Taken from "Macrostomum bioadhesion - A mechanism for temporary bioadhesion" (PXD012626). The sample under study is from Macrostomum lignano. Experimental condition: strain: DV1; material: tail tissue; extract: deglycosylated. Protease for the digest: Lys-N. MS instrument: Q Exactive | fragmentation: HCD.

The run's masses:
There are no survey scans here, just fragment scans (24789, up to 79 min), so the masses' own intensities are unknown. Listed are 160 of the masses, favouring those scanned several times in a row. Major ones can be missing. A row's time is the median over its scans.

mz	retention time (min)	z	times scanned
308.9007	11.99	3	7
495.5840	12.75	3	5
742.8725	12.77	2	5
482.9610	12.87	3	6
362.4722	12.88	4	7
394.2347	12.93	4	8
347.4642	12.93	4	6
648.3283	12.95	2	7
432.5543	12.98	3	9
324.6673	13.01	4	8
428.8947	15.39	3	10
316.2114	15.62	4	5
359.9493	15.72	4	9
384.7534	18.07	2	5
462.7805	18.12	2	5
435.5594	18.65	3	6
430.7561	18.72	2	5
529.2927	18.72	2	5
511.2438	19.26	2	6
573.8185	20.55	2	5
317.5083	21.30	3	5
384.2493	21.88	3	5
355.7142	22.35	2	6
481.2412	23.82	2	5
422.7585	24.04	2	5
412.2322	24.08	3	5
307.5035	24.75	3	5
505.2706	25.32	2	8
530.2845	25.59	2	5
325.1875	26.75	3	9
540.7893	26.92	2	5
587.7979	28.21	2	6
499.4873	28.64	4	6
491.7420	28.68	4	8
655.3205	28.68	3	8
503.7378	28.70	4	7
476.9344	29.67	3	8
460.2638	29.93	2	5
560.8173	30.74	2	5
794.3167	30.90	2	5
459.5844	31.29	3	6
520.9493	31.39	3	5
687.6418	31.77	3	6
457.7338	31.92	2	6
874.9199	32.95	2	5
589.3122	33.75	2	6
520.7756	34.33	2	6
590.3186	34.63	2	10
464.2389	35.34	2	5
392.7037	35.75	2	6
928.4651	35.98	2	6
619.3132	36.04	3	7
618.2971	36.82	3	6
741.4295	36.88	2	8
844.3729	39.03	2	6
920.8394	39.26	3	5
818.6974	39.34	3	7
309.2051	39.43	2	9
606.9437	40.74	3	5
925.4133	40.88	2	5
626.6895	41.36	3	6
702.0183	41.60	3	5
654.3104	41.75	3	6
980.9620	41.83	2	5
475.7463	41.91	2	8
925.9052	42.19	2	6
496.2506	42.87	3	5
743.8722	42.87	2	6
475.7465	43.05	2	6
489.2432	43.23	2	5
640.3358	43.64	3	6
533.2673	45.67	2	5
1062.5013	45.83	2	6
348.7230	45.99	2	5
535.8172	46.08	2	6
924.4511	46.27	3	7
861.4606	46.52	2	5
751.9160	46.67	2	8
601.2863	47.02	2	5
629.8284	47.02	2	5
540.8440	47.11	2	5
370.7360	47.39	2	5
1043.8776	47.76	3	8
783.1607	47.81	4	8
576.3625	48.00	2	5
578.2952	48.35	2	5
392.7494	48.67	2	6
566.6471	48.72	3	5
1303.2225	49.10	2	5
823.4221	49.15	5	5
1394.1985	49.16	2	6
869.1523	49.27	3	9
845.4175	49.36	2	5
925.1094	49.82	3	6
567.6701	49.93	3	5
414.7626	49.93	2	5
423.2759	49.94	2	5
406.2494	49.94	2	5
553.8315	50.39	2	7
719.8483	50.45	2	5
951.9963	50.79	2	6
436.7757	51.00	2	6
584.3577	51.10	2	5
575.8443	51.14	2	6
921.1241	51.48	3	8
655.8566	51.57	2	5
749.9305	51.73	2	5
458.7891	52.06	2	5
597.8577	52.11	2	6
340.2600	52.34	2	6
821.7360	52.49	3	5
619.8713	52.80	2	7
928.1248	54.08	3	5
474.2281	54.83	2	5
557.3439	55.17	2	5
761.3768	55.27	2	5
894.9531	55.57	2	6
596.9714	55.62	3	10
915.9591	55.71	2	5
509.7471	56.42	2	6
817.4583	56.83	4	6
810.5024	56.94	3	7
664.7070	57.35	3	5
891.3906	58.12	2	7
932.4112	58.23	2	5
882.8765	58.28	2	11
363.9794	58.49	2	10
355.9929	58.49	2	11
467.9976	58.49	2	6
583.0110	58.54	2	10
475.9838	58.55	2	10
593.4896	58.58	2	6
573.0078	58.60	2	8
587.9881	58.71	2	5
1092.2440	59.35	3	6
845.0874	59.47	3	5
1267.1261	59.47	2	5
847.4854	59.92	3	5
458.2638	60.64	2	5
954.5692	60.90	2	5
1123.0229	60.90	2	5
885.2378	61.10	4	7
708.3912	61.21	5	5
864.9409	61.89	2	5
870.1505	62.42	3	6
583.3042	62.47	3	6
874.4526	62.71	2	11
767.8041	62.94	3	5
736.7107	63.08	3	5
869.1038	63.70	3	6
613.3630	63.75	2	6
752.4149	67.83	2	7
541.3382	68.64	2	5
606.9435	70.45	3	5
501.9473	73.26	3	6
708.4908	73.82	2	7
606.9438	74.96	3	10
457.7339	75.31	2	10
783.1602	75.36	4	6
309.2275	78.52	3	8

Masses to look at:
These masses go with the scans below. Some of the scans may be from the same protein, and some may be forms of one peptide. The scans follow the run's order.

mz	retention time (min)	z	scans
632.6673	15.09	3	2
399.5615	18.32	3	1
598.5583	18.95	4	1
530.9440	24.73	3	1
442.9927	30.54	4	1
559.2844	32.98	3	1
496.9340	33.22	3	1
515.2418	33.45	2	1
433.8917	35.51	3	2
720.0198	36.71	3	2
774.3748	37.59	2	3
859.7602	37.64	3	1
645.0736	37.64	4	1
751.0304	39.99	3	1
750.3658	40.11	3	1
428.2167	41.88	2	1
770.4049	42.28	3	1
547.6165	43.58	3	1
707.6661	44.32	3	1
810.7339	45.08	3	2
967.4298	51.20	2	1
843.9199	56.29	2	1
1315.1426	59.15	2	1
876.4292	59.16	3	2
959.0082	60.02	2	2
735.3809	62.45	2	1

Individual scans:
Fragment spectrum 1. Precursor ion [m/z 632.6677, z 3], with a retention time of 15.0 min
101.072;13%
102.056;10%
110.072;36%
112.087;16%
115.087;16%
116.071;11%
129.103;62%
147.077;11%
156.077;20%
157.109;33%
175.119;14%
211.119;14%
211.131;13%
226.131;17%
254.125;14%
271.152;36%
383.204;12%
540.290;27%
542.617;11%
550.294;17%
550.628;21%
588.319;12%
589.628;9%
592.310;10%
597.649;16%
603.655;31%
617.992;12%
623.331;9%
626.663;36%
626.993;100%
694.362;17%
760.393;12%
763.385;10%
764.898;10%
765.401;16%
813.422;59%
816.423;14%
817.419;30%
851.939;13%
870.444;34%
Best hit: RNPPASAAASRGPATSRAAS
Chance of being right: 0.90
Alternative assignments: none found
From: Calpain-3 (BOX15_Mlig019924g1, A0A267EIH1)
Explained peaks: 626.993 [p-NH3^3], 813.422 [y18^2], 271.152 [b2], 626.663 [p-H2O^3], 870.444 [y19^2], 817.419 [y9], 540.290 [b11^2], 694.362 [b7], 112.087 [imm R-NH3], 765.401 [b8], 254.125 [b2-NH3], 816.423 [b17-NH3^2], 851.939 [b18-NH3^2], 383.204 [b8^2], 760.393 [y8], 542.617 [y18^3], 592.310 [y6], 764.898 [y17^2], 623.331 [b6]

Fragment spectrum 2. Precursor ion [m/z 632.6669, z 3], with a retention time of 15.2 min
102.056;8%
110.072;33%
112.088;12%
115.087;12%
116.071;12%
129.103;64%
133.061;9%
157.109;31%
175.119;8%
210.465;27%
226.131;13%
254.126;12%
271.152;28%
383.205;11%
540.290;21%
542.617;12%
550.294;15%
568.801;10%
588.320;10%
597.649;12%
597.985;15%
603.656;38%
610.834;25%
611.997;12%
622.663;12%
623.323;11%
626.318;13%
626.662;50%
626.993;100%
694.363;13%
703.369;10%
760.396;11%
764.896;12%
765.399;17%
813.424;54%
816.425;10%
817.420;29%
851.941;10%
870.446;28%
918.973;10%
The same precursor as scan 1 and at about the same time. Shared peaks include scan 1's b8^2, b11^2, y8, y9, y17^2, y18^2, y18^3 and y19^2.
Best hit: RNPPASAAASRGPATSRAAS
Chance of being right: 0.90
Alternative assignments: none found
From: Calpain-3 (BOX15_Mlig019924g1, A0A267EIH1)
Explained peaks: 626.993 [p-NH3^3], 813.424 [y18^2], 626.662 [p-H2O^3], 817.420 [y9], 870.446 [y19^2], 271.152 [b2], 540.290 [b11^2], 765.399 [b8], 694.363 [b7], 542.617 [y18^3], 764.896 [y17^2], 112.088 [imm R-NH3], 254.126 [b2-NH3], 760.396 [y8], 623.323 [b6], 383.205 [b8^2], 851.941 [b18-NH3^2], 816.425 [b17-NH3^2], 568.801 [b12^2], 703.369 [b15^2]

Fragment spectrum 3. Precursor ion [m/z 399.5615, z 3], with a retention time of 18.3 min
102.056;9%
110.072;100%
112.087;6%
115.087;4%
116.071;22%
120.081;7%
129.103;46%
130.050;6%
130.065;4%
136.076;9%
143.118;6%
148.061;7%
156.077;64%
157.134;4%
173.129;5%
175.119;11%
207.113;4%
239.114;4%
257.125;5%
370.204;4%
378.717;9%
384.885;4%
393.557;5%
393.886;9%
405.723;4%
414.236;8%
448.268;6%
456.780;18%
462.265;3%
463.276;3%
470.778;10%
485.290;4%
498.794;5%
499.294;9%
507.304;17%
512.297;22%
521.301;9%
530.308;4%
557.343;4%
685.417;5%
Best hit: KRRWEALTH
Chance of being right: 0.99
Alternative assignments: none found
From: Calpain-3 (BOX15_Mlig019924g1, A0A267EIH1)
Explained peaks: 110.072 [imm H], 156.077 [y1], 512.297 [b8-H2O^2], 470.778 [b7^2], 393.886 [p-NH3^3], 378.717 [b5^2], 102.056 [imm E], 521.301 [b8^2], 414.236 [b6^2], 112.087 [imm R-NH3], 257.125 [y2], 393.557 [p-H2O^3], 239.114 [y2-H2O], 405.723 [b6-NH3^2], 462.265 [b7-NH3^2]

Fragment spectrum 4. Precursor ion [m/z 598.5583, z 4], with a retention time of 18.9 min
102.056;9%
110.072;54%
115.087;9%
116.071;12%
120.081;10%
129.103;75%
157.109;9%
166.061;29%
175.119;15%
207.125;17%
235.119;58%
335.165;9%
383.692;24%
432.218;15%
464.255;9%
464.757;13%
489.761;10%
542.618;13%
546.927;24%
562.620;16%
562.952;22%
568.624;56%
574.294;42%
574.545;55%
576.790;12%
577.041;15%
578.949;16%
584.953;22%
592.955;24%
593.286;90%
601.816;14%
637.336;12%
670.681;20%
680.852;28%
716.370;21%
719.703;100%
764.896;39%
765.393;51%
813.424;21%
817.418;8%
Against scan 1, this peptide measures about 495.22 Da heavier. Shared peaks include that scan's y9, y17^2, y18^2 and y18^3.
Best hit: PHFNRNPPASAAASRGPATSRAAS
Chance of being right: 0.90
Alternative assignments: none found
From: Calpain-3 (BOX15_Mlig019924g1, A0A267EIH1)
Explained peaks: 719.703 [y22^3], 235.119 [b2], 110.072 [imm H], 765.393 [y23^3], 574.294 [y6-H2O], 764.896 [y17^2], 680.852 [y15^2], 383.692 [b6^2], 813.424 [y18^2], 716.370 [y16^2], 670.681 [y21^3], 207.125 [a2], 432.218 [b7^2], 601.816 [y13^2], 542.618 [y18^3], 637.336 [y14^2], 120.081 [imm F], 817.418 [y9]

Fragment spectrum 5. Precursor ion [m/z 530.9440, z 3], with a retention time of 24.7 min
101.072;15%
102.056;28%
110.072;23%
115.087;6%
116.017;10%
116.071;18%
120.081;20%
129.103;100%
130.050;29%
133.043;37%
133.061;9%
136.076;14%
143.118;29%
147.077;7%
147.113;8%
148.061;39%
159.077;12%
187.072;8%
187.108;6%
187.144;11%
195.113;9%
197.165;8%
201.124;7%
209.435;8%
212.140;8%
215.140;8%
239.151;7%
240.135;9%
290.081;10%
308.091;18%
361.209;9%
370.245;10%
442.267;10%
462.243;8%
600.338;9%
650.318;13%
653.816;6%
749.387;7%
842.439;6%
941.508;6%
Best hit: KQLTENQVKTLC[Carbamidomethyl]E
Chance of being right: 0.99
Alternative assignments: none found
From: Serine/threonine-protein phosphatase (BOX15_Mlig013788g1, A0A267GGY6)
Explained peaks: 148.061 [y1], 133.043 [imm C(cam)], 130.050 [y1-H2O], 102.056 [imm E], 308.091 [y2], 101.072 [imm Q], 650.318 [y5], 290.081 [y2-H2O], 370.245 [b3], 240.135 [b2-NH3], 600.338 [b5], 749.387 [y6], 239.151 [b2-H2O], 842.439 [b7], 941.508 [b8]

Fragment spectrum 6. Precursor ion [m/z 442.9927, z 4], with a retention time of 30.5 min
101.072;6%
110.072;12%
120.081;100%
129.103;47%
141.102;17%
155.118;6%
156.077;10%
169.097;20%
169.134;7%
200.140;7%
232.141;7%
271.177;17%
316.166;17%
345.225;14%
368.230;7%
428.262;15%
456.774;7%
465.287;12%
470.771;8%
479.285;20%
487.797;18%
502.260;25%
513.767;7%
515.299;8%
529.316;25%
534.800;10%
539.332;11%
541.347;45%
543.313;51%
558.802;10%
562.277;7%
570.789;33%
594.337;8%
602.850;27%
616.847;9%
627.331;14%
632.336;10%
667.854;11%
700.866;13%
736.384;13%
Best hit: KAPAFINLREVC[Carbamidomethyl]GRH with an M+1 precursor
Chance of being right: 0.99
Alternative assignments: none found
From: Calpain-3 (BOX15_Mlig019924g1, A0A267EIH1)
Explained peaks: 120.081 [imm F], 570.789 [y9^2], 316.166 [internal PAF], 428.262 [b8^2], 627.331 [y10^2], 736.384 [y12^2], 700.866 [y11^2], 110.072 [imm H], 156.077 [y1], 515.299 [b5], 368.230 [b4], 513.767 [y8^2], 562.277 [y9-NH3^2], 200.140 [b2]

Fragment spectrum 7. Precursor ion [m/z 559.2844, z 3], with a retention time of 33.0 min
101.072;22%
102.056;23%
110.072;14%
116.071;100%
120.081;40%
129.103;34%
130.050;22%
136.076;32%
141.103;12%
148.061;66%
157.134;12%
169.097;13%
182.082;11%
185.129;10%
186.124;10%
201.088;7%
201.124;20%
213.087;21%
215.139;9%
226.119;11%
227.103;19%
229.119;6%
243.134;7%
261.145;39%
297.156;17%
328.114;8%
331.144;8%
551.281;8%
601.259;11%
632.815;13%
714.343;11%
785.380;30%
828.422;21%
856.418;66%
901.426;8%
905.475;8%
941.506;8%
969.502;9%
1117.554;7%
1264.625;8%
Best hit: KKQLYEDPDFPAQP
Chance of being right: 0.90
Alternative assignments: none found
From: Calpain-3 (BOX15_Mlig019924g1, A0A267EIH1)
Explained peaks: 116.071 [y1], 120.081 [imm F], 129.103 [b2^2], 136.076 [imm Y], 102.056 [imm E], 101.072 [imm Q], 227.103 [y2-NH3], 297.156 [y3-H2O], 632.815 [b10^2], 226.119 [y2-H2O], 1264.625 [b10], 328.114 [internal DPD], 905.475 [b7], 1117.554 [b9]

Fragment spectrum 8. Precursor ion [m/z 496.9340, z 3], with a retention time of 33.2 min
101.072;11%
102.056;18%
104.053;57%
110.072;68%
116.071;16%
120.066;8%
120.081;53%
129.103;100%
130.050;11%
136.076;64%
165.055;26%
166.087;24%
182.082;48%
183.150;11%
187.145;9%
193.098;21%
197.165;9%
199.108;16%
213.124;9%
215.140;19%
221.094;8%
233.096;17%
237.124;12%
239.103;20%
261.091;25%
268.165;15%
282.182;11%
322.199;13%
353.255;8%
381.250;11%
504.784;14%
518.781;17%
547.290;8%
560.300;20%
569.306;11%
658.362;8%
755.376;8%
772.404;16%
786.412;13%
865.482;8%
Best hit: KRSEGLDLHTIGY
Chance of being right: 0.90
Alternative assignments: none found
From: Calpain-3 (BOX15_Mlig019924g1, A0A267EIH1)
Explained peaks: 110.072 [imm H], 136.076 [imm Y], 182.082 [y1], 239.103 [y2], 560.300 [b10-H2O^2], 102.056 [imm E], 518.781 [b9^2], 786.412 [b7], 569.306 [b10^2], 221.094 [y2-H2O]

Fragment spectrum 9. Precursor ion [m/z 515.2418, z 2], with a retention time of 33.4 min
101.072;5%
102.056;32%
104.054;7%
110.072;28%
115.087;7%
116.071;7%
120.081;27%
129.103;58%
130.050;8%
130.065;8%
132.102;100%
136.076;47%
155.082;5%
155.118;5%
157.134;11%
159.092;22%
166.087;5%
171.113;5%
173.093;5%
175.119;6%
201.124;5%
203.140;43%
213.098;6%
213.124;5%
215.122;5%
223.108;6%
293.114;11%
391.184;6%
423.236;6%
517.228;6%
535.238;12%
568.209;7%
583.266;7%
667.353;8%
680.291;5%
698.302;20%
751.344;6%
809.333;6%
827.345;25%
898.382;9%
Best hit: KMMGSYEAL
Chance of being right: 0.99
Alternative assignments: none found
From: Calpain-3 (BOX15_Mlig019924g1, A0A267EIH1)
Explained peaks: 132.102 [y1], 136.076 [imm Y], 203.140 [y2], 102.056 [imm E], 827.345 [b7], 698.302 [b6], 535.238 [b5], 293.114 [internal YE], 898.382 [b8], 104.054 [imm M], 391.184 [b3], 809.333 [b7-H2O], 517.228 [b5-H2O], 680.291 [b6-H2O]

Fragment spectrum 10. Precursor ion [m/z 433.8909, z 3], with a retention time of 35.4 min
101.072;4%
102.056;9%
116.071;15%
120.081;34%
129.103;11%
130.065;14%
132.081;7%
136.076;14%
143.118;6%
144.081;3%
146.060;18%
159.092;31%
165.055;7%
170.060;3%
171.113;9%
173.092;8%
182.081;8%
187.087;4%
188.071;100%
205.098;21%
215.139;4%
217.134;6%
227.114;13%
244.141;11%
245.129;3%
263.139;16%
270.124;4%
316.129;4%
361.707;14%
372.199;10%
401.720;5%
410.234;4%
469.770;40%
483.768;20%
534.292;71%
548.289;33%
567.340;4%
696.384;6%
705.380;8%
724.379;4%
Best hit: SRQPPRPFEW
Chance of being right: 0.99
Alternative assignments: none found
From: Calpain-3 (BOX15_Mlig019924g1, A0A267EIH1)
Explained peaks: 120.081 [imm F], 548.289 [b9^2], 159.092 [imm W], 205.098 [y1], 483.768 [b8^2], 361.707 [b6^2], 227.114 [b2-NH3], 244.141 [b2], 372.199 [b3], 102.056 [imm E], 705.380 [b6-NH3], 401.720 [b7-NH3^2], 316.129 [y2-H2O], 101.072 [imm Q], 410.234 [b7^2], 724.379 [internal PPRPFE], 187.087 [y1-H2O]

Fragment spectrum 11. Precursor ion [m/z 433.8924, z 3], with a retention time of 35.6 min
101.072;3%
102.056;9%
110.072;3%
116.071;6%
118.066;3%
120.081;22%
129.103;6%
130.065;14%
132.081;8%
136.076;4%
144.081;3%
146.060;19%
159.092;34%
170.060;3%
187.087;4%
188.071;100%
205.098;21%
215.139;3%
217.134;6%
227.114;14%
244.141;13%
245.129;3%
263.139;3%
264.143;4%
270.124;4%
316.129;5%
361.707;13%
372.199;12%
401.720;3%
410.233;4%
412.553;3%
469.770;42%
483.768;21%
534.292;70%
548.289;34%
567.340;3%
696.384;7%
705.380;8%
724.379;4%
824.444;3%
The same precursor as scan 10 and at about the same time. The peaks in common include scan 10's b2, b3, b6^2, b7^2, b8^2, b9^2 and y1.
Best hit: SRQPPRPFEW
Chance of being right: 0.99
Alternative assignments: none found
From: Calpain-3 (BOX15_Mlig019924g1, A0A267EIH1)
Explained peaks: 548.289 [b9^2], 159.092 [imm W], 120.081 [imm F], 483.768 [b8^2], 205.098 [y1], 227.114 [b2-NH3], 361.707 [b6^2], 244.141 [b2], 372.199 [b3], 102.056 [imm E], 705.380 [b6-NH3], 316.129 [y2-H2O], 724.379 [internal PPRPFE], 187.087 [y1-H2O], 410.233 [b7^2], 101.072 [imm Q], 401.720 [b7-NH3^2]

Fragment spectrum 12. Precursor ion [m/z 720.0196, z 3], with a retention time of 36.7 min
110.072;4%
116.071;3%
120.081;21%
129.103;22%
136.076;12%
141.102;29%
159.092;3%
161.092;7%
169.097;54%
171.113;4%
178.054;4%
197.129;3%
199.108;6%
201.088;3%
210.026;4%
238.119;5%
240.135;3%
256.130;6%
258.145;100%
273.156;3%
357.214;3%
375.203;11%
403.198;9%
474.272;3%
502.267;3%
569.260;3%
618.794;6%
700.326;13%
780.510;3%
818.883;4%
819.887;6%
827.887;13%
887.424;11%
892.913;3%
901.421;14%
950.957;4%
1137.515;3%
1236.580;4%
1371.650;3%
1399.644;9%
Best hit: KTC[Carbamidomethyl]GGAYRNEVYPTGFVPAA
Chance of being right: 0.90
Alternative assignments: none found
From: WSC domain-containing protein (BOX15_Mlig001756g3, A0A267ESG6)
Explained peaks: 258.145 [y3], 169.097 [internal PA], 141.102 [internal PA-CO], 120.081 [imm F], 901.421 [b16^2], 700.326 [b12^2], 827.887 [b15^2], 136.076 [imm Y], 403.198 [internal PTGF], 1399.644 [b12], 161.092 [y2], 256.130 [internal PTG], 199.108 [internal PT], 618.794 [b11^2], 238.119 [internal PTG-H2O], 950.957 [b17^2], 171.113 [internal PT-CO], 1236.580 [b11], 818.883 [b15-H2O^2], 1371.650 [a12], 502.267 [internal PTGFV], 240.135 [y3-H2O], 357.214 [y4], 197.129 [internal VP], 1137.515 [b10], 569.260 [b10^2], 892.913 [b16-NH3^2]

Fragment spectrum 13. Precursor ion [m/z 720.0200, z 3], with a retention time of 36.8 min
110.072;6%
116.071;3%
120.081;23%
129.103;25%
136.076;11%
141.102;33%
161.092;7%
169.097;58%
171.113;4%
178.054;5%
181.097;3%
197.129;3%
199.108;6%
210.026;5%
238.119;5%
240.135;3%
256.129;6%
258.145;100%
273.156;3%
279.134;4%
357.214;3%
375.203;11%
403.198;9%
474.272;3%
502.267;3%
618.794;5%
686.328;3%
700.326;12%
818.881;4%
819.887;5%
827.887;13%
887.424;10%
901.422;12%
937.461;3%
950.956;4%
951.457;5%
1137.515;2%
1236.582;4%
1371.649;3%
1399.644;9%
The same precursor as scan 12 and at about the same time. Shared peaks include scan 12's b12, b12^2, b15^2, b16^2, b17^2, y2, y3 and y4.
Best hit: KTC[Carbamidomethyl]GGAYRNEVYPTGFVPAA
Chance of being right: 0.90
Alternative assignments: none found
From: WSC domain-containing protein (BOX15_Mlig001756g3, A0A267ESG6)
Explained peaks: 258.145 [y3], 169.097 [internal PA], 141.102 [internal PA-CO], 120.081 [imm F], 827.887 [b15^2], 700.326 [b12^2], 901.422 [b16^2], 136.076 [imm Y], 403.198 [internal PTGF], 1399.644 [b12], 161.092 [y2], 256.129 [internal PTG], 199.108 [internal PT], 951.457 [b17^2 isotope], 618.794 [b11^2], 238.119 [internal PTG-H2O], 1236.582 [b11], 171.113 [internal PT-CO], 950.956 [b17^2], 818.881 [b15-H2O^2], 1371.649 [a12], 240.135 [y3-H2O], 502.267 [internal PTGFV], 181.097 [internal PT-H2O], 357.214 [y4], 197.129 [internal VP], 1137.515 [b10]

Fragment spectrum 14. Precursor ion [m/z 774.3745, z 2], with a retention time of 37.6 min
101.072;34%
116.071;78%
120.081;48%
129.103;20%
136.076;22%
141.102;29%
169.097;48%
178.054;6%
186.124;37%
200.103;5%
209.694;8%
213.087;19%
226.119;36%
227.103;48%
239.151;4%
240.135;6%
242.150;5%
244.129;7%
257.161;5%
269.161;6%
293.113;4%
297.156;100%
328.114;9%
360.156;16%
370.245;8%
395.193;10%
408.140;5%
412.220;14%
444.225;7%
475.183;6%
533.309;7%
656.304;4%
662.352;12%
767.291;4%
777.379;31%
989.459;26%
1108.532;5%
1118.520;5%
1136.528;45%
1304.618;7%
Compared with scan 7, this peptide measures about 128.10 Da lighter. Shared peaks include that scan's y1. Moved by the same mass: scan 7's b7 to 777.379 (b6 here), b9 to 989.459 (b8 here), b10 to 1136.528 (b9 here).
Best hit: KQLYEDPDFPAQP
Chance of being right: 0.99
Alternative assignments: none found
From: Calpain-3 (BOX15_Mlig019924g1, A0A267EIH1)
Explained peaks: 297.156 [y3-H2O], 116.071 [y1], 227.103 [y2-NH3], 120.081 [imm F], 169.097 [internal PA], 1136.528 [b9], 226.119 [y2-H2O], 101.072 [imm Q], 777.379 [b6], 141.102 [internal PA-CO], 989.459 [b8], 136.076 [imm Y], 213.087 [internal DP], 360.156 [internal PDF], 412.220 [y4], 662.352 [b5], 395.193 [y4-NH3], 328.114 [internal DPD], 370.245 [b3], 244.129 [y2], 533.309 [b4], 444.225 [internal FPAQ], 1304.618 [b11], 475.183 [internal DPDF], 240.135 [b2-NH3], 408.140 [internal YED], 257.161 [b2], 1108.532 [a9], 200.103 [internal AQ], 242.150 [internal QL], 1118.520 [b9-H2O], 293.113 [internal YE], 656.304 [y6-H2O], 239.151 [b2-H2O]

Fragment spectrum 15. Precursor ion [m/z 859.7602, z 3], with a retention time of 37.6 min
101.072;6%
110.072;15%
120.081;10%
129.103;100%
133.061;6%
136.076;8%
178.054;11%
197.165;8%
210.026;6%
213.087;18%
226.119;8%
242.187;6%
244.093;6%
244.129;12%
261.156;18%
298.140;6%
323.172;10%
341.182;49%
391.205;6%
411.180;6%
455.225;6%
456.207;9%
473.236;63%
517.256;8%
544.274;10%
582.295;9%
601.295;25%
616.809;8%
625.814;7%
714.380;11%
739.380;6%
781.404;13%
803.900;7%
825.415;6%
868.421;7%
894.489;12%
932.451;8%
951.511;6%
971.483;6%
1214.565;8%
Best hit: KLEIC[Carbamidomethyl]HLGPDSLNEEQLGAPDKN
Chance of being right: 0.99
Alternative assignments: none found
From: Calpain-3 (BOX15_Mlig019924g1, A0A267EIH1)
Explained peaks: 473.236 [y4], 341.182 [internal PDK], 601.295 [y6], 213.087 [internal PD], 261.156 [y2], 110.072 [imm H], 781.404 [b6], 244.129 [y2-NH3], 894.489 [b7], 714.380 [y7], 544.274 [y5], 456.207 [y4-NH3], 582.295 [b10^2], 1214.565 [y11], 226.119 [internal GAP], 616.809 [b11-H2O^2], 932.451 [b16^2], 803.900 [b14^2], 625.814 [b11^2], 868.421 [b15^2], 971.483 [y9], 244.093 [internal NE], 951.511 [b8], 739.380 [b13^2], 455.225 [y4-H2O], 825.415 [y8-NH3], 242.187 [b2], 391.205 [b6^2], 133.061 [y1], 101.072 [imm Q], 411.180 [internal IC[Carbamidomethyl]H]

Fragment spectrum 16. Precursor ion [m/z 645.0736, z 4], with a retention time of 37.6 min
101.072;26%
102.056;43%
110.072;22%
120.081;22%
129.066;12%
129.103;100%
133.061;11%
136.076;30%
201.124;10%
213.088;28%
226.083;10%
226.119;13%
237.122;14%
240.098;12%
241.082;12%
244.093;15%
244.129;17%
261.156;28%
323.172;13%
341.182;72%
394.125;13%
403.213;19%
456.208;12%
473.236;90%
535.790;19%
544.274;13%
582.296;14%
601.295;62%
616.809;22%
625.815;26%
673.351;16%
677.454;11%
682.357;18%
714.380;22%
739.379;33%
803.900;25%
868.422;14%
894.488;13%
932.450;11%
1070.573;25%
The same neutral mass as scan 15, at another charge and at about the same time. The peaks in common include scan 15's b15^2, b16^2, y1, y2, y4, y5, y6 and y7.
Best hit: KLEIC[Carbamidomethyl]HLGPDSLNEEQLGAPDKN
Chance of being right: 0.99
Alternative assignments: none found
From: Calpain-3 (BOX15_Mlig019924g1, A0A267EIH1)
Explained peaks: 473.236 [y4], 341.182 [internal PDK], 601.295 [y6], 102.056 [imm E], 739.379 [b13^2], 213.088 [internal PD], 261.156 [y2], 625.815 [b11^2], 101.072 [imm Q], 803.900 [b14^2], 110.072 [imm H], 616.809 [b11-H2O^2], 714.380 [y7], 682.357 [b12^2], 244.129 [y2-NH3], 673.351 [b12-H2O^2], 244.093 [internal NE], 582.296 [b10^2], 868.422 [b15^2], 237.122 [y4^2], 226.119 [internal GAP], 894.488 [b7], 544.274 [y5], 129.066 [internal GA], 456.208 [y4-NH3], 133.061 [y1], 932.450 [b16^2], 201.124 [internal SL], 226.083 [internal NE-H2O]

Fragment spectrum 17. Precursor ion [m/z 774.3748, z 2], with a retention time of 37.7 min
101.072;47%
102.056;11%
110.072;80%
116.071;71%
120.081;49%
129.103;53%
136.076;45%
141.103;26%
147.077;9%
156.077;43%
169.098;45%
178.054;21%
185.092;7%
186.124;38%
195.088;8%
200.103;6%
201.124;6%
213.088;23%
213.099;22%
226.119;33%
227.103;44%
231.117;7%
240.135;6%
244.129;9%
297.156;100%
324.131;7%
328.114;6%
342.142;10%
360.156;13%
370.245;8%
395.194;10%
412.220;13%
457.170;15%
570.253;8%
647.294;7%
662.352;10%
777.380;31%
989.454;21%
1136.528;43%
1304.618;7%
The same precursor as scan 14 and at about the same time. Shared peaks include scan 14's b5, b6, b8, b9, b11, y1, y2 and y4.
Best hit: KQLYEDPDFPAQP
Chance of being right: 0.99
Alternative assignments: none found
From: Calpain-3 (BOX15_Mlig019924g1, A0A267EIH1)
Explained peaks: 297.156 [y3-H2O], 116.071 [y1], 120.081 [imm F], 101.072 [imm Q], 136.076 [imm Y], 227.103 [y2-NH3], 1136.528 [b9], 226.119 [y2-H2O], 777.380 [b6], 989.454 [b8], 360.156 [internal PDF], 412.220 [y4], 102.056 [imm E], 395.194 [y4-NH3], 662.352 [b5], 244.129 [y2], 370.245 [b3], 1304.618 [b11], 240.135 [b2-NH3], 328.114 [internal DPD]

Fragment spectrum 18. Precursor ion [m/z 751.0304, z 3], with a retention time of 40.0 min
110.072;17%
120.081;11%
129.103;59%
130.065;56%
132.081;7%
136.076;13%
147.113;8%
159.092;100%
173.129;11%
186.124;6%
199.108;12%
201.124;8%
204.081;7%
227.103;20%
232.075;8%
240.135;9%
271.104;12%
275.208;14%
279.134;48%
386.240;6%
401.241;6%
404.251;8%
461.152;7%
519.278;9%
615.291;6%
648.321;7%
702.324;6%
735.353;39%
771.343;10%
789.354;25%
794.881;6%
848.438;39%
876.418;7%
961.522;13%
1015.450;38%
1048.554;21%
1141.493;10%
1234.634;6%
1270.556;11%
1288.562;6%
Best hit: KGAWGDSSPEWSILSEDEKK with an M+2 precursor
Chance of being right: 0.99
Alternative assignments: none found
From: Calpain-3 (BOX15_Mlig019924g1, A0A267EIH1)
Explained peaks: 159.092 [imm W], 129.103 [y1-H2O], 848.438 [y7], 735.353 [y6], 1015.450 [b10], 789.354 [b8], 1048.554 [y9], 227.103 [internal PE], 275.208 [y2], 961.522 [y8], 199.108 [internal PE-CO], 173.129 [internal SI-CO], 1270.556 [b12-H2O], 771.343 [b8-H2O], 240.135 [b3-NH3], 519.278 [y4], 404.251 [y3], 201.124 [internal SI], 147.113 [y1], 648.321 [y5], 461.152 [internal SEDE], 386.240 [y3-H2O], 1234.634 [y10], 615.291 [b6], 1288.562 [b12], 186.124 [b2], 401.241 [internal SILS], 702.324 [b7]

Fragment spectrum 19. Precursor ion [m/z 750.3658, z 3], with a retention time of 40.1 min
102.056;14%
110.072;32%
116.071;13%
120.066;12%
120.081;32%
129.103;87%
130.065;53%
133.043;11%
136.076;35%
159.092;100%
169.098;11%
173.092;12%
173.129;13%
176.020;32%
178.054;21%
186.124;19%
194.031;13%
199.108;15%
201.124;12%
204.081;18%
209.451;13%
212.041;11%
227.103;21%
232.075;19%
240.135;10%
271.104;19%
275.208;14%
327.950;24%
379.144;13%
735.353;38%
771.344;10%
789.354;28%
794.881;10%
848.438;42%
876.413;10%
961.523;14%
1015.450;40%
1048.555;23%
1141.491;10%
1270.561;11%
Best hit: KGAWGDSSPEWSILSEDEKK
Chance of being right: 0.90
Alternative assignments: none found
From: Calpain-3 (BOX15_Mlig019924g1, A0A267EIH1)
Explained peaks: 159.092 [imm W], 129.103 [y1-H2O], 848.438 [y7], 1015.450 [b10], 735.353 [y6], 789.354 [b8], 1048.555 [y9], 186.124 [b2], 961.523 [y8], 275.208 [y2], 102.056 [imm E], 1270.561 [b12-H2O], 169.098 [b2-NH3], 771.344 [b8-H2O], 240.135 [b3-NH3]

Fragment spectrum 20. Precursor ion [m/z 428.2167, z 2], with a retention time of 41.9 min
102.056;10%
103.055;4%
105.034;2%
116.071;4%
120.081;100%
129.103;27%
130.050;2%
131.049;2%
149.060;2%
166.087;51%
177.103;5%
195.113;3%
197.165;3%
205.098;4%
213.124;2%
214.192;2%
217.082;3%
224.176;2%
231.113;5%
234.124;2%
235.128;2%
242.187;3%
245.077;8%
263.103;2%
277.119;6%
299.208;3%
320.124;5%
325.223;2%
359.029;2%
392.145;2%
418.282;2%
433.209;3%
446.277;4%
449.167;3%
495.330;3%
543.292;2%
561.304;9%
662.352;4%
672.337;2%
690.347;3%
Best hit: KLGFDEF
Chance of being right: 0.85
Alternative assignments: none found
From: Calpain-3 (BOX15_Mlig019924g1, A0A267EIH1)
Explained peaks: 120.081 [imm F], 166.087 [y1], 102.056 [imm E], 561.304 [b5], 245.077 [internal DE], 277.119 [y2-H2O], 320.124 [internal GFD], 177.103 [internal GF-CO], 446.277 [b4], 662.352 [a6], 205.098 [internal GF], 690.347 [b6], 242.187 [b2], 449.167 [internal GFDE], 299.208 [b3], 217.082 [internal DE-CO], 433.209 [internal LGFD], 214.192 [a2], 543.292 [b5-H2O], 418.282 [a4], 224.176 [b2-H2O], 392.145 [y3-H2O], 672.337 [b6-H2O], 263.103 [internal FD]

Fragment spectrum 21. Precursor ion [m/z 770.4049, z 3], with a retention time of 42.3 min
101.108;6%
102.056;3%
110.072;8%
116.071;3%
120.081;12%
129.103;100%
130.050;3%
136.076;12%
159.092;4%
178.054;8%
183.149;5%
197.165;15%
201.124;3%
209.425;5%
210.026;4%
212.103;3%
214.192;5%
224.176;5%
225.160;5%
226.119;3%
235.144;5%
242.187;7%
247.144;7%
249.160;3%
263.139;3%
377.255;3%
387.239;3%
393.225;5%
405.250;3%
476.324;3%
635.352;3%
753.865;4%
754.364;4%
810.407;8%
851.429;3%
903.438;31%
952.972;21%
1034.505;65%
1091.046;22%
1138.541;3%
Best hit: KIYVGELPRDASESELERAF
Chance of being right: 0.90
Alternative assignments: none found
From: CCHC-type domain-containing protein (A0A1I8FY02)
Explained peaks: 1034.505 [y18^2], 903.438 [y16^2], 1091.046 [y19^2], 952.972 [y17^2], 120.081 [imm F], 136.076 [imm Y], 810.407 [y14^2], 242.187 [b2], 101.108 [a1], 224.176 [b2-H2O], 235.144 [internal YV-CO], 393.225 [y3], 214.192 [a2], 225.160 [b2-NH3], 754.364 [y13^2 isotope], 753.865 [y13^2], 635.352 [y5], 1138.541 [y10], 405.250 [b3], 387.239 [b3-H2O], 851.429 [y7], 377.255 [a3], 263.139 [internal YV], 102.056 [imm E]

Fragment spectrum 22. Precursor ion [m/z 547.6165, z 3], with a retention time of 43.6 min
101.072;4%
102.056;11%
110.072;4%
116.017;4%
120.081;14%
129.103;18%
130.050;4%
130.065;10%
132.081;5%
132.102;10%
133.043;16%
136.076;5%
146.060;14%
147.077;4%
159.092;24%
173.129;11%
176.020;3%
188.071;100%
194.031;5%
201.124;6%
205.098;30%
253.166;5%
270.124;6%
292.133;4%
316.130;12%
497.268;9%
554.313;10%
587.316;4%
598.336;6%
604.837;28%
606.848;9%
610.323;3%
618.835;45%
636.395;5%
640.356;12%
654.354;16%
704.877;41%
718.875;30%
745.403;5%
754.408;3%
Best hit: LRIRNPWGNEAEW
Chance of being right: 0.90
Alternative assignments: none found
From: Calpain-3 (BOX15_Mlig019924g1, A0A267EIH1)
Explained peaks: 618.835 [b10^2], 718.875 [b12^2], 205.098 [y1], 159.092 [imm W], 654.354 [b11^2], 316.130 [y2-H2O], 102.056 [imm E], 554.313 [b9^2], 636.395 [b5-NH3], 253.166 [b2-NH3], 610.323 [b10-NH3^2]

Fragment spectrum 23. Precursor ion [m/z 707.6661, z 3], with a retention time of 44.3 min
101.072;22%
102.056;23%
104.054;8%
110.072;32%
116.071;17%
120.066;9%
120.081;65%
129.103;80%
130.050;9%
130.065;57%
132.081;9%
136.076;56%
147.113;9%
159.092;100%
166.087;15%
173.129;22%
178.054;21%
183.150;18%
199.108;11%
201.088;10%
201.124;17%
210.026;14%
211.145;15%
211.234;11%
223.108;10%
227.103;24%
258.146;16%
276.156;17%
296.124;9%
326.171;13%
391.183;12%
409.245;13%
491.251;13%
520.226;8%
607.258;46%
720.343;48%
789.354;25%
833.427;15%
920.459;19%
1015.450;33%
Against scan 19, the neutral mass is about 128.10 Da lighter. Shared peaks include that scan's b8 and b10. Shifted by that mass: that scan's y2 to 147.113 (y1 here), y6 to 607.258 (y5 here), y7 to 720.343 (y6 here), y8 to 833.427 (y7 here), y9 to 920.459 (y8 here).
Best hit: KGAWGDSSPEWSILSEDEK
Chance of being right: 0.99
Alternative assignments: none found
From: Calpain-3 (BOX15_Mlig019924g1, A0A267EIH1)
Explained peaks: 159.092 [imm W], 129.103 [y1-H2O], 720.343 [y6], 607.258 [y5], 1015.450 [b10], 789.354 [b8], 227.103 [internal PE], 102.056 [imm E], 173.129 [internal SI-CO], 920.459 [y8], 276.156 [y2], 201.124 [internal SI], 258.146 [y2-H2O], 833.427 [y7], 391.183 [y3], 199.108 [internal PE-CO], 147.113 [y1], 520.226 [y4]

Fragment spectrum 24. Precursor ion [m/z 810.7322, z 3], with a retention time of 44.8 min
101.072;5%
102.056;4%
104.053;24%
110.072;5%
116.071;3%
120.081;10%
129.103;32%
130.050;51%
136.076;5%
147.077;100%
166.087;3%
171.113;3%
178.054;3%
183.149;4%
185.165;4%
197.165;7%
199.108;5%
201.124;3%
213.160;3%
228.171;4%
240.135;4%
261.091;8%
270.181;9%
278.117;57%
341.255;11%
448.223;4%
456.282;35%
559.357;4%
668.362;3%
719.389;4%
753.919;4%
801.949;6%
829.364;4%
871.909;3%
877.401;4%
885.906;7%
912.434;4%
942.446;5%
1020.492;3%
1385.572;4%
Best hit: KVIDPDEDDDENKGSIIVGLMQ
Chance of being right: 0.99
Alternative assignments: none found
From: Calpain-3 (BOX15_Mlig019924g1, A0A267EIH1)
Explained peaks: 147.077 [y1], 278.117 [y2], 130.050 [y1-NH3], 456.282 [b4], 104.053 [imm M], 341.255 [b3], 270.181 [internal IVG], 261.091 [y2-NH3], 885.906 [b16^2], 101.072 [imm Q], 942.446 [b17^2], 228.171 [b2], 877.401 [b16-NH3^2], 185.165 [internal VI-CO], 829.364 [b15^2], 1385.572 [b12], 448.223 [y4], 102.056 [imm E], 912.434 [b8], 213.160 [internal VI], 201.124 [internal SI], 1020.492 [b19^2], 668.362 [b6], 171.113 [internal GL]

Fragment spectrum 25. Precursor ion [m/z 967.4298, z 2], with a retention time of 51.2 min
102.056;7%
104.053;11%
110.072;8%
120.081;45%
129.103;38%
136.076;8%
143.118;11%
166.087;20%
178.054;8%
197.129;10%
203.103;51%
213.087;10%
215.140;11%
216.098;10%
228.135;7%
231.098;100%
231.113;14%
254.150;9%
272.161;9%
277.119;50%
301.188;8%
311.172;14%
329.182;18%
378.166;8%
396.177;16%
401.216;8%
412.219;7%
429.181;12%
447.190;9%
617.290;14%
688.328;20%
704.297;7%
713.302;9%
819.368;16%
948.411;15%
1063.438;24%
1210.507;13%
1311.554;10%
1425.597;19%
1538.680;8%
Best hit: KGGSASEAMEDFTGGITEF
Chance of being right: 0.99
Alternative assignments: none found
From: Calpain-3 (BOX15_Mlig019924g1, A0A267EIH1)
Explained peaks: 231.098 [internal TE], 203.103 [internal TE-CO], 277.119 [y2-H2O], 120.081 [imm F], 1063.438 [b11], 688.328 [b8], 166.087 [y1], 1425.597 [b15], 329.182 [internal TGGI], 819.368 [b9], 396.177 [y3], 948.411 [b10], 617.290 [b7], 1210.507 [b12], 104.053 [imm M], 215.140 [internal IT], 213.087 [internal TE-H2O], 1311.554 [b13], 197.129 [internal IT-H2O], 216.098 [internal GSA], 713.302 [b15^2], 272.161 [internal GIT], 254.150 [internal GIT-H2O], 1538.680 [b16], 401.216 [b5], 378.166 [y3-H2O], 228.135 [internal GGI], 704.297 [b15-H2O^2], 102.056 [imm E]

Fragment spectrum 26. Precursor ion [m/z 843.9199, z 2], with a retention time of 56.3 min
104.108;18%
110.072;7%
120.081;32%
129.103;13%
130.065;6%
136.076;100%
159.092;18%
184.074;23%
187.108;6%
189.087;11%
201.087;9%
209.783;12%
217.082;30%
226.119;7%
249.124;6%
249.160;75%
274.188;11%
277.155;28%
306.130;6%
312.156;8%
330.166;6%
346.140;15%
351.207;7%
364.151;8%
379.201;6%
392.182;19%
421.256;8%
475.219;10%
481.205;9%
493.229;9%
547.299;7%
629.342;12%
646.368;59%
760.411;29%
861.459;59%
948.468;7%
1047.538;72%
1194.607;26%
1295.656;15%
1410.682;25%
Best hit: YLDTFWTNPQFRV
Chance of being right: 0.99
Alternative assignments: none found
From: Calpain-3 (BOX15_Mlig019924g1, A0A267EIH1)
Explained peaks: 136.076 [imm Y], 249.160 [a2], 1047.538 [y8], 861.459 [y7], 646.368 [y5], 120.081 [imm F], 217.082 [internal DT], 760.411 [y6], 277.155 [b2], 1194.607 [y9], 1410.682 [y11], 392.182 [b3], 159.092 [imm W], 346.140 [internal DTF-H2O], 1295.656 [y10], 629.342 [y5-NH3], 189.087 [internal DT-CO], 274.188 [y2], 475.219 [b4-H2O], 493.229 [b4], 312.156 [internal LDT-H2O], 421.256 [y3], 364.151 [internal DTF], 226.119 [internal PQ], 330.166 [internal LDT], 249.124 [internal TF]

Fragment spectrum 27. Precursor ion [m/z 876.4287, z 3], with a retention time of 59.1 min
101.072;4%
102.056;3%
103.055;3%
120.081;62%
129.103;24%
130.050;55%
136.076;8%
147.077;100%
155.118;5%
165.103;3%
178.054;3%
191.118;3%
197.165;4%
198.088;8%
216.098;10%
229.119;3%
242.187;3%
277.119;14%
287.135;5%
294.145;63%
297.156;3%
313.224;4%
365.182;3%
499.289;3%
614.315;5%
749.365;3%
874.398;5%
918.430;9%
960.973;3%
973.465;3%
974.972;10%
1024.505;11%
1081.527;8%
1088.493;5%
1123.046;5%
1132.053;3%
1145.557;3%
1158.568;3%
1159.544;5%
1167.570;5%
Best hit: KIAGEDMEVDAYELRDIVNTAFQ
Chance of being right: 0.99
Alternative assignments: none found
From: Calpain-3 (BOX15_Mlig019924g1, A0A267EIH1)
Explained peaks: 147.077 [y1], 294.145 [y2], 120.081 [imm F], 130.050 [y1-NH3], 277.119 [y2-NH3], 1024.505 [b18^2], 216.098 [internal NT], 974.972 [b17^2], 918.430 [b16^2], 198.088 [internal NT-H2O], 136.076 [imm Y], 1081.527 [b19^2], 1167.570 [b21^2], 614.315 [b6], 1123.046 [b20-H2O^2], 874.398 [b8], 287.135 [internal NTA], 1088.493 [b10], 101.072 [imm Q], 313.224 [b3], 1158.568 [b21-H2O^2], 1132.053 [b20^2], 102.056 [imm E], 242.187 [b2], 499.289 [b5], 365.182 [y3], 229.119 [internal EV], 973.465 [b9]

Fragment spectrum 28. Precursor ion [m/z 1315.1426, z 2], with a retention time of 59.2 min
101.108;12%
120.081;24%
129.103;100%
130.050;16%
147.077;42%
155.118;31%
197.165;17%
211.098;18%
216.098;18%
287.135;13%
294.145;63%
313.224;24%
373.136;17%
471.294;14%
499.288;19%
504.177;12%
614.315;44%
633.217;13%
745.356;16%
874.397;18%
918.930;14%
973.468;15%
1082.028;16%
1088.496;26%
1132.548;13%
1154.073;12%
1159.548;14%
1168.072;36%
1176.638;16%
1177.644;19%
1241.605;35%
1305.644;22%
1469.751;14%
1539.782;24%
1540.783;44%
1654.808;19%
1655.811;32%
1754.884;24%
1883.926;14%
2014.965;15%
Best hit: KIAGEDMEVDAYELRDIVN[Deamidated]TAFQ with an M+1 precursor
Chance of being right: 0.75
Alternative assignments: KIAGEDMEVDAYELRDIVNTAFQ with an M+2 precursor (confidence 0.15)
The extra dalton could be deamidation or an isotope peak.
From: Calpain-3 (BOX15_Mlig019924g1, A0A267EIH1)
Explained peaks, assuming the first: 294.145 [y2], 614.315 [b6], 1540.783 [y13], 147.077 [y1], 1168.072 [b21^2], 1241.605 [b22^2], 1655.811 [y14], 1088.496 [b10], 1754.884 [y15], 120.081 [imm F], 313.224 [b3], 1305.644 [p-H2O^2], 499.288 [b5], 1177.644 [y10], 874.397 [b8], 373.136 [internal AGED], 130.050 [y1-NH3], 1082.028 [b19^2], 745.356 [b7], 2014.965 [y17], 973.468 [b9], 1883.926 [y16], 1159.548 [b11], 1469.751 [y12], 471.294 [a5], 1132.548 [b20^2], 101.108 [a1]

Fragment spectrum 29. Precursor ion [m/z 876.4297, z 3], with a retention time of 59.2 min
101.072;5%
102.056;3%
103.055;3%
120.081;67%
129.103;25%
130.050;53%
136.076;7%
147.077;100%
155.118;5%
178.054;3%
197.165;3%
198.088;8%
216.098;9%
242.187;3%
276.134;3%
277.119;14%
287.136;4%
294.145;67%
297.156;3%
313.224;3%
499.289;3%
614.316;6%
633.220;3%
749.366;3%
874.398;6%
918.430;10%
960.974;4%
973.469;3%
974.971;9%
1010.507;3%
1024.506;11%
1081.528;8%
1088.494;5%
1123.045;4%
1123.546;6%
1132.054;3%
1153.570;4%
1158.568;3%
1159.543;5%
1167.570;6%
The same precursor as scan 27 and at about the same time. The peaks in common include that scan's b16^2, b17^2, b18^2, b19^2, b20^2, b21^2, y1 and y2.
Best hit: KIAGEDMEVDAYELRDIVNTAFQ
Chance of being right: 0.99
Alternative assignments: none found
From: Calpain-3 (BOX15_Mlig019924g1, A0A267EIH1)
Explained peaks: 147.077 [y1], 294.145 [y2], 120.081 [imm F], 130.050 [y1-NH3], 277.119 [y2-NH3], 1024.506 [b18^2], 918.430 [b16^2], 974.971 [b17^2], 216.098 [internal NT], 198.088 [internal NT-H2O], 1081.528 [b19^2], 136.076 [imm Y], 614.316 [b6], 874.398 [b8], 1123.546 [b20-NH3^2], 1167.570 [b21^2], 1088.494 [b10], 101.072 [imm Q], 1159.543 [b11], 287.136 [internal NTA], 1123.045 [b20-H2O^2], 499.289 [b5], 313.224 [b3], 1132.054 [b20^2], 1158.568 [b21-H2O^2], 242.187 [b2], 276.134 [y2-H2O], 102.056 [imm E], 973.469 [b9]

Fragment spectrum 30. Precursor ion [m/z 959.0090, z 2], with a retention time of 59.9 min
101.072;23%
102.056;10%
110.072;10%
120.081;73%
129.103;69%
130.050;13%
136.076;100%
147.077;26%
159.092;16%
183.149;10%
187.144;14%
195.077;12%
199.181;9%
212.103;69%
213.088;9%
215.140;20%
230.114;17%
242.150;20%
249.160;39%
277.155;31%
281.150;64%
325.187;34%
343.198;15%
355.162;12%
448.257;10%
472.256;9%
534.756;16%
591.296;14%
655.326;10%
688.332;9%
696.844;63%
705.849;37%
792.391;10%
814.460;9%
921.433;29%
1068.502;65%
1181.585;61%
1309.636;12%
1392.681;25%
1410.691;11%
Best hit: KATFSQEEFLQTIIYV
Chance of being right: 0.99
Alternative assignments: none found
From: Calpain-3 (BOX15_Mlig019924g1, A0A267EIH1)
Explained peaks: 136.076 [imm Y], 120.081 [imm F], 212.103 [internal QT-H2O], 1068.502 [b9], 281.150 [y2], 696.844 [b12-H2O^2], 1181.585 [b10], 249.160 [internal IY-CO], 705.849 [b12^2], 325.187 [internal LQT-H2O], 277.155 [internal IY], 921.433 [b8], 1392.681 [b12-H2O], 101.072 [imm Q], 242.150 [internal LQ], 215.140 [internal TI], 230.114 [internal QT], 534.756 [b9^2], 343.198 [internal LQT], 591.296 [b10^2], 187.144 [internal TI-CO], 1309.636 [b11], 1410.691 [b12], 448.257 [b4], 102.056 [imm E], 655.326 [b11^2], 792.391 [b7]

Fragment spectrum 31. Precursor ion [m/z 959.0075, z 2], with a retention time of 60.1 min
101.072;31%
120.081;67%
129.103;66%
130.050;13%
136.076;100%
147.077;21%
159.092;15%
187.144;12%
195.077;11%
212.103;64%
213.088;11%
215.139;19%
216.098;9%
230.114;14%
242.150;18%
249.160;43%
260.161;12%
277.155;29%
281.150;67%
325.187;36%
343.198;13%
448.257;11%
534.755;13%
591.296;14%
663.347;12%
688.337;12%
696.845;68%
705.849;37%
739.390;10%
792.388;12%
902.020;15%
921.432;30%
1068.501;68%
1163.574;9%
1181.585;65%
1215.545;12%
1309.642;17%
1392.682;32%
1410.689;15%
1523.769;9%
The same precursor as scan 30 and at about the same time. The peaks in common include that scan's b9, b9^2, b10, b10^2, b11, b12, b12^2 and y2.
Best hit: KATFSQEEFLQTIIYV
Chance of being right: 0.99
Alternative assignments: none found
From: Calpain-3 (BOX15_Mlig019924g1, A0A267EIH1)
Explained peaks: 136.076 [imm Y], 696.845 [b12-H2O^2], 1068.501 [b9], 120.081 [imm F], 281.150 [y2], 1181.585 [b10], 212.103 [internal QT-H2O], 249.160 [internal IY-CO], 705.849 [b12^2], 325.187 [internal LQT-H2O], 1392.682 [b12-H2O], 101.072 [imm Q], 921.432 [b8], 277.155 [internal IY], 215.139 [internal TI], 242.150 [internal LQ], 1309.642 [b11], 1410.689 [b12], 230.114 [internal QT], 591.296 [b10^2], 534.755 [b9^2], 343.198 [internal LQT], 792.388 [b7], 187.144 [internal TI-CO], 663.347 [b6], 448.257 [b4], 216.098 [internal SQ], 1163.574 [b10-H2O], 1523.769 [b13]

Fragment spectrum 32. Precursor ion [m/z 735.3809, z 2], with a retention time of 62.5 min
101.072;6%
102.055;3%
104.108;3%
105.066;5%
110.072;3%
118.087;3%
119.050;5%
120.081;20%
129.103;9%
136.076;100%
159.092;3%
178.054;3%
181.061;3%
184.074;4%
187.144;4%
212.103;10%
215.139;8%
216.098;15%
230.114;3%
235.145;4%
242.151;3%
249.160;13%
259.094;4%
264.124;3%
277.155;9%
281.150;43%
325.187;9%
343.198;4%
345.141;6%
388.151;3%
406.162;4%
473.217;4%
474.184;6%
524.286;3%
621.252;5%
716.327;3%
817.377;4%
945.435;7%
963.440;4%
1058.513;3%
Relative to scan 31, this peptide measures about 447.25 Da lighter. Recurring here: scan 31's y2. Moved by the same mass: that scan's b6 to 216.098 (b2 here), b7 to 345.141 (b3 here), b8 to 474.184 (b4 here), b9 to 621.252 (b5 here), b12 to 963.440 (b8 here).
Best hit: SQEEFLQTIIYV
Chance of being right: 0.99
Alternative assignments: none found
From: Calpain-3 (BOX15_Mlig019924g1, A0A267EIH1)
Explained peaks: 136.076 [imm Y], 281.150 [y2], 120.081 [imm F], 216.098 [b2], 249.160 [internal IY-CO], 212.103 [internal QT-H2O], 325.187 [internal LQT-H2O], 277.155 [internal IY], 215.139 [internal TI], 945.435 [b8-H2O], 101.072 [imm Q], 474.184 [b4], 345.141 [b3], 621.252 [b5], 187.144 [internal TI-CO], 343.198 [internal LQT], 963.440 [b8], 259.094 [internal EE], 406.162 [internal EEF], 1058.513 [b9-H2O], 242.151 [internal LQ], 102.055 [imm E], 118.087 [y1], 716.327 [b6-H2O], 230.114 [internal QT], 388.151 [internal EEF-H2O]

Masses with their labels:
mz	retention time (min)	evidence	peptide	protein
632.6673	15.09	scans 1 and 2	RNPPASAAASRGPATSRAAS	Calpain-3 (A0A267EIH1)
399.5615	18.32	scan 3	KRRWEALTH	Calpain-3 (A0A267EIH1)
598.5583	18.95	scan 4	PHFNRNPPASAAASRGPATSRAAS	Calpain-3 (A0A267EIH1)
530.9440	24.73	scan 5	KQLTENQVKTLC[Carbamidomethyl]E	Serine/threonine-protein phosphatase (A0A267GGY6)
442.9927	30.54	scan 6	KAPAFINLREVC[Carbamidomethyl]GRH with an M+1 precursor	Calpain-3 (A0A267EIH1)
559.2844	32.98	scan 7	KKQLYEDPDFPAQP	Calpain-3 (A0A267EIH1)
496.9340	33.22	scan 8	KRSEGLDLHTIGY	Calpain-3 (A0A267EIH1)
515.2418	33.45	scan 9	KMMGSYEAL	Calpain-3 (A0A267EIH1)
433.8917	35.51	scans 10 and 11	SRQPPRPFEW	Calpain-3 (A0A267EIH1)
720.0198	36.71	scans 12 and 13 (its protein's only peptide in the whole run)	KTC[Carbamidomethyl]GGAYRNEVYPTGFVPAA	WSC domain-containing protein (A0A267ESG6) (rests on one peptide)
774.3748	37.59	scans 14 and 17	KQLYEDPDFPAQP	Calpain-3 (A0A267EIH1)
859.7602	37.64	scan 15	KLEIC[Carbamidomethyl]HLGPDSLNEEQLGAPDKN	Calpain-3 (A0A267EIH1)
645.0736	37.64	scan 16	KLEIC[Carbamidomethyl]HLGPDSLNEEQLGAPDKN	Calpain-3 (A0A267EIH1)
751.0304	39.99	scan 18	KGAWGDSSPEWSILSEDEKK with an M+2 precursor	Calpain-3 (A0A267EIH1)
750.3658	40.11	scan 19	KGAWGDSSPEWSILSEDEKK	Calpain-3 (A0A267EIH1)
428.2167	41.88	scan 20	KLGFDEF	Calpain-3 (A0A267EIH1)
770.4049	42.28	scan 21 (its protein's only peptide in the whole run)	KIYVGELPRDASESELERAF	CCHC-type domain-containing protein (A0A1I8FY02) (rests on one peptide)
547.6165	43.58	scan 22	LRIRNPWGNEAEW	Calpain-3 (A0A267EIH1)
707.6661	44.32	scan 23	KGAWGDSSPEWSILSEDEK	Calpain-3 (A0A267EIH1)
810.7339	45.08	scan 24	KVIDPDEDDDENKGSIIVGLMQ	Calpain-3 (A0A267EIH1)
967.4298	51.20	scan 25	KGGSASEAMEDFTGGITEF	Calpain-3 (A0A267EIH1)
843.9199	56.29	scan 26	YLDTFWTNPQFRV	Calpain-3 (A0A267EIH1)
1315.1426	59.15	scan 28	KIAGEDMEVDAYELRDIVN[Deamidated]TAFQ with an M+1 precursor (uncertain)	Calpain-3 (A0A267EIH1)
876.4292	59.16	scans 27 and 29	KIAGEDMEVDAYELRDIVNTAFQ	Calpain-3 (A0A267EIH1)
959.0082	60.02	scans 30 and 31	KATFSQEEFLQTIIYV	Calpain-3 (A0A267EIH1)
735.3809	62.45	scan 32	SQEEFLQTIIYV	Calpain-3 (A0A267EIH1)

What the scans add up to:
- Scans 1, 2, 3, 4, 6, 7, 8, 9, 10, 11, 14, 15, 16, 17, 18, 19, 20, 22, 23, 24, 25, 26, 27, 28, 29, 30, 31 and 32: 20 peptides of Calpain-3 (BOX15_Mlig019924g1, A0A267EIH1). These scans cover residues 2-25, 48-61, 67-76, 189-216, 288-320, 345-376, 392-426, 432-444, 470-484, 553-575, 602-608 and 697-712 of its 712 residues.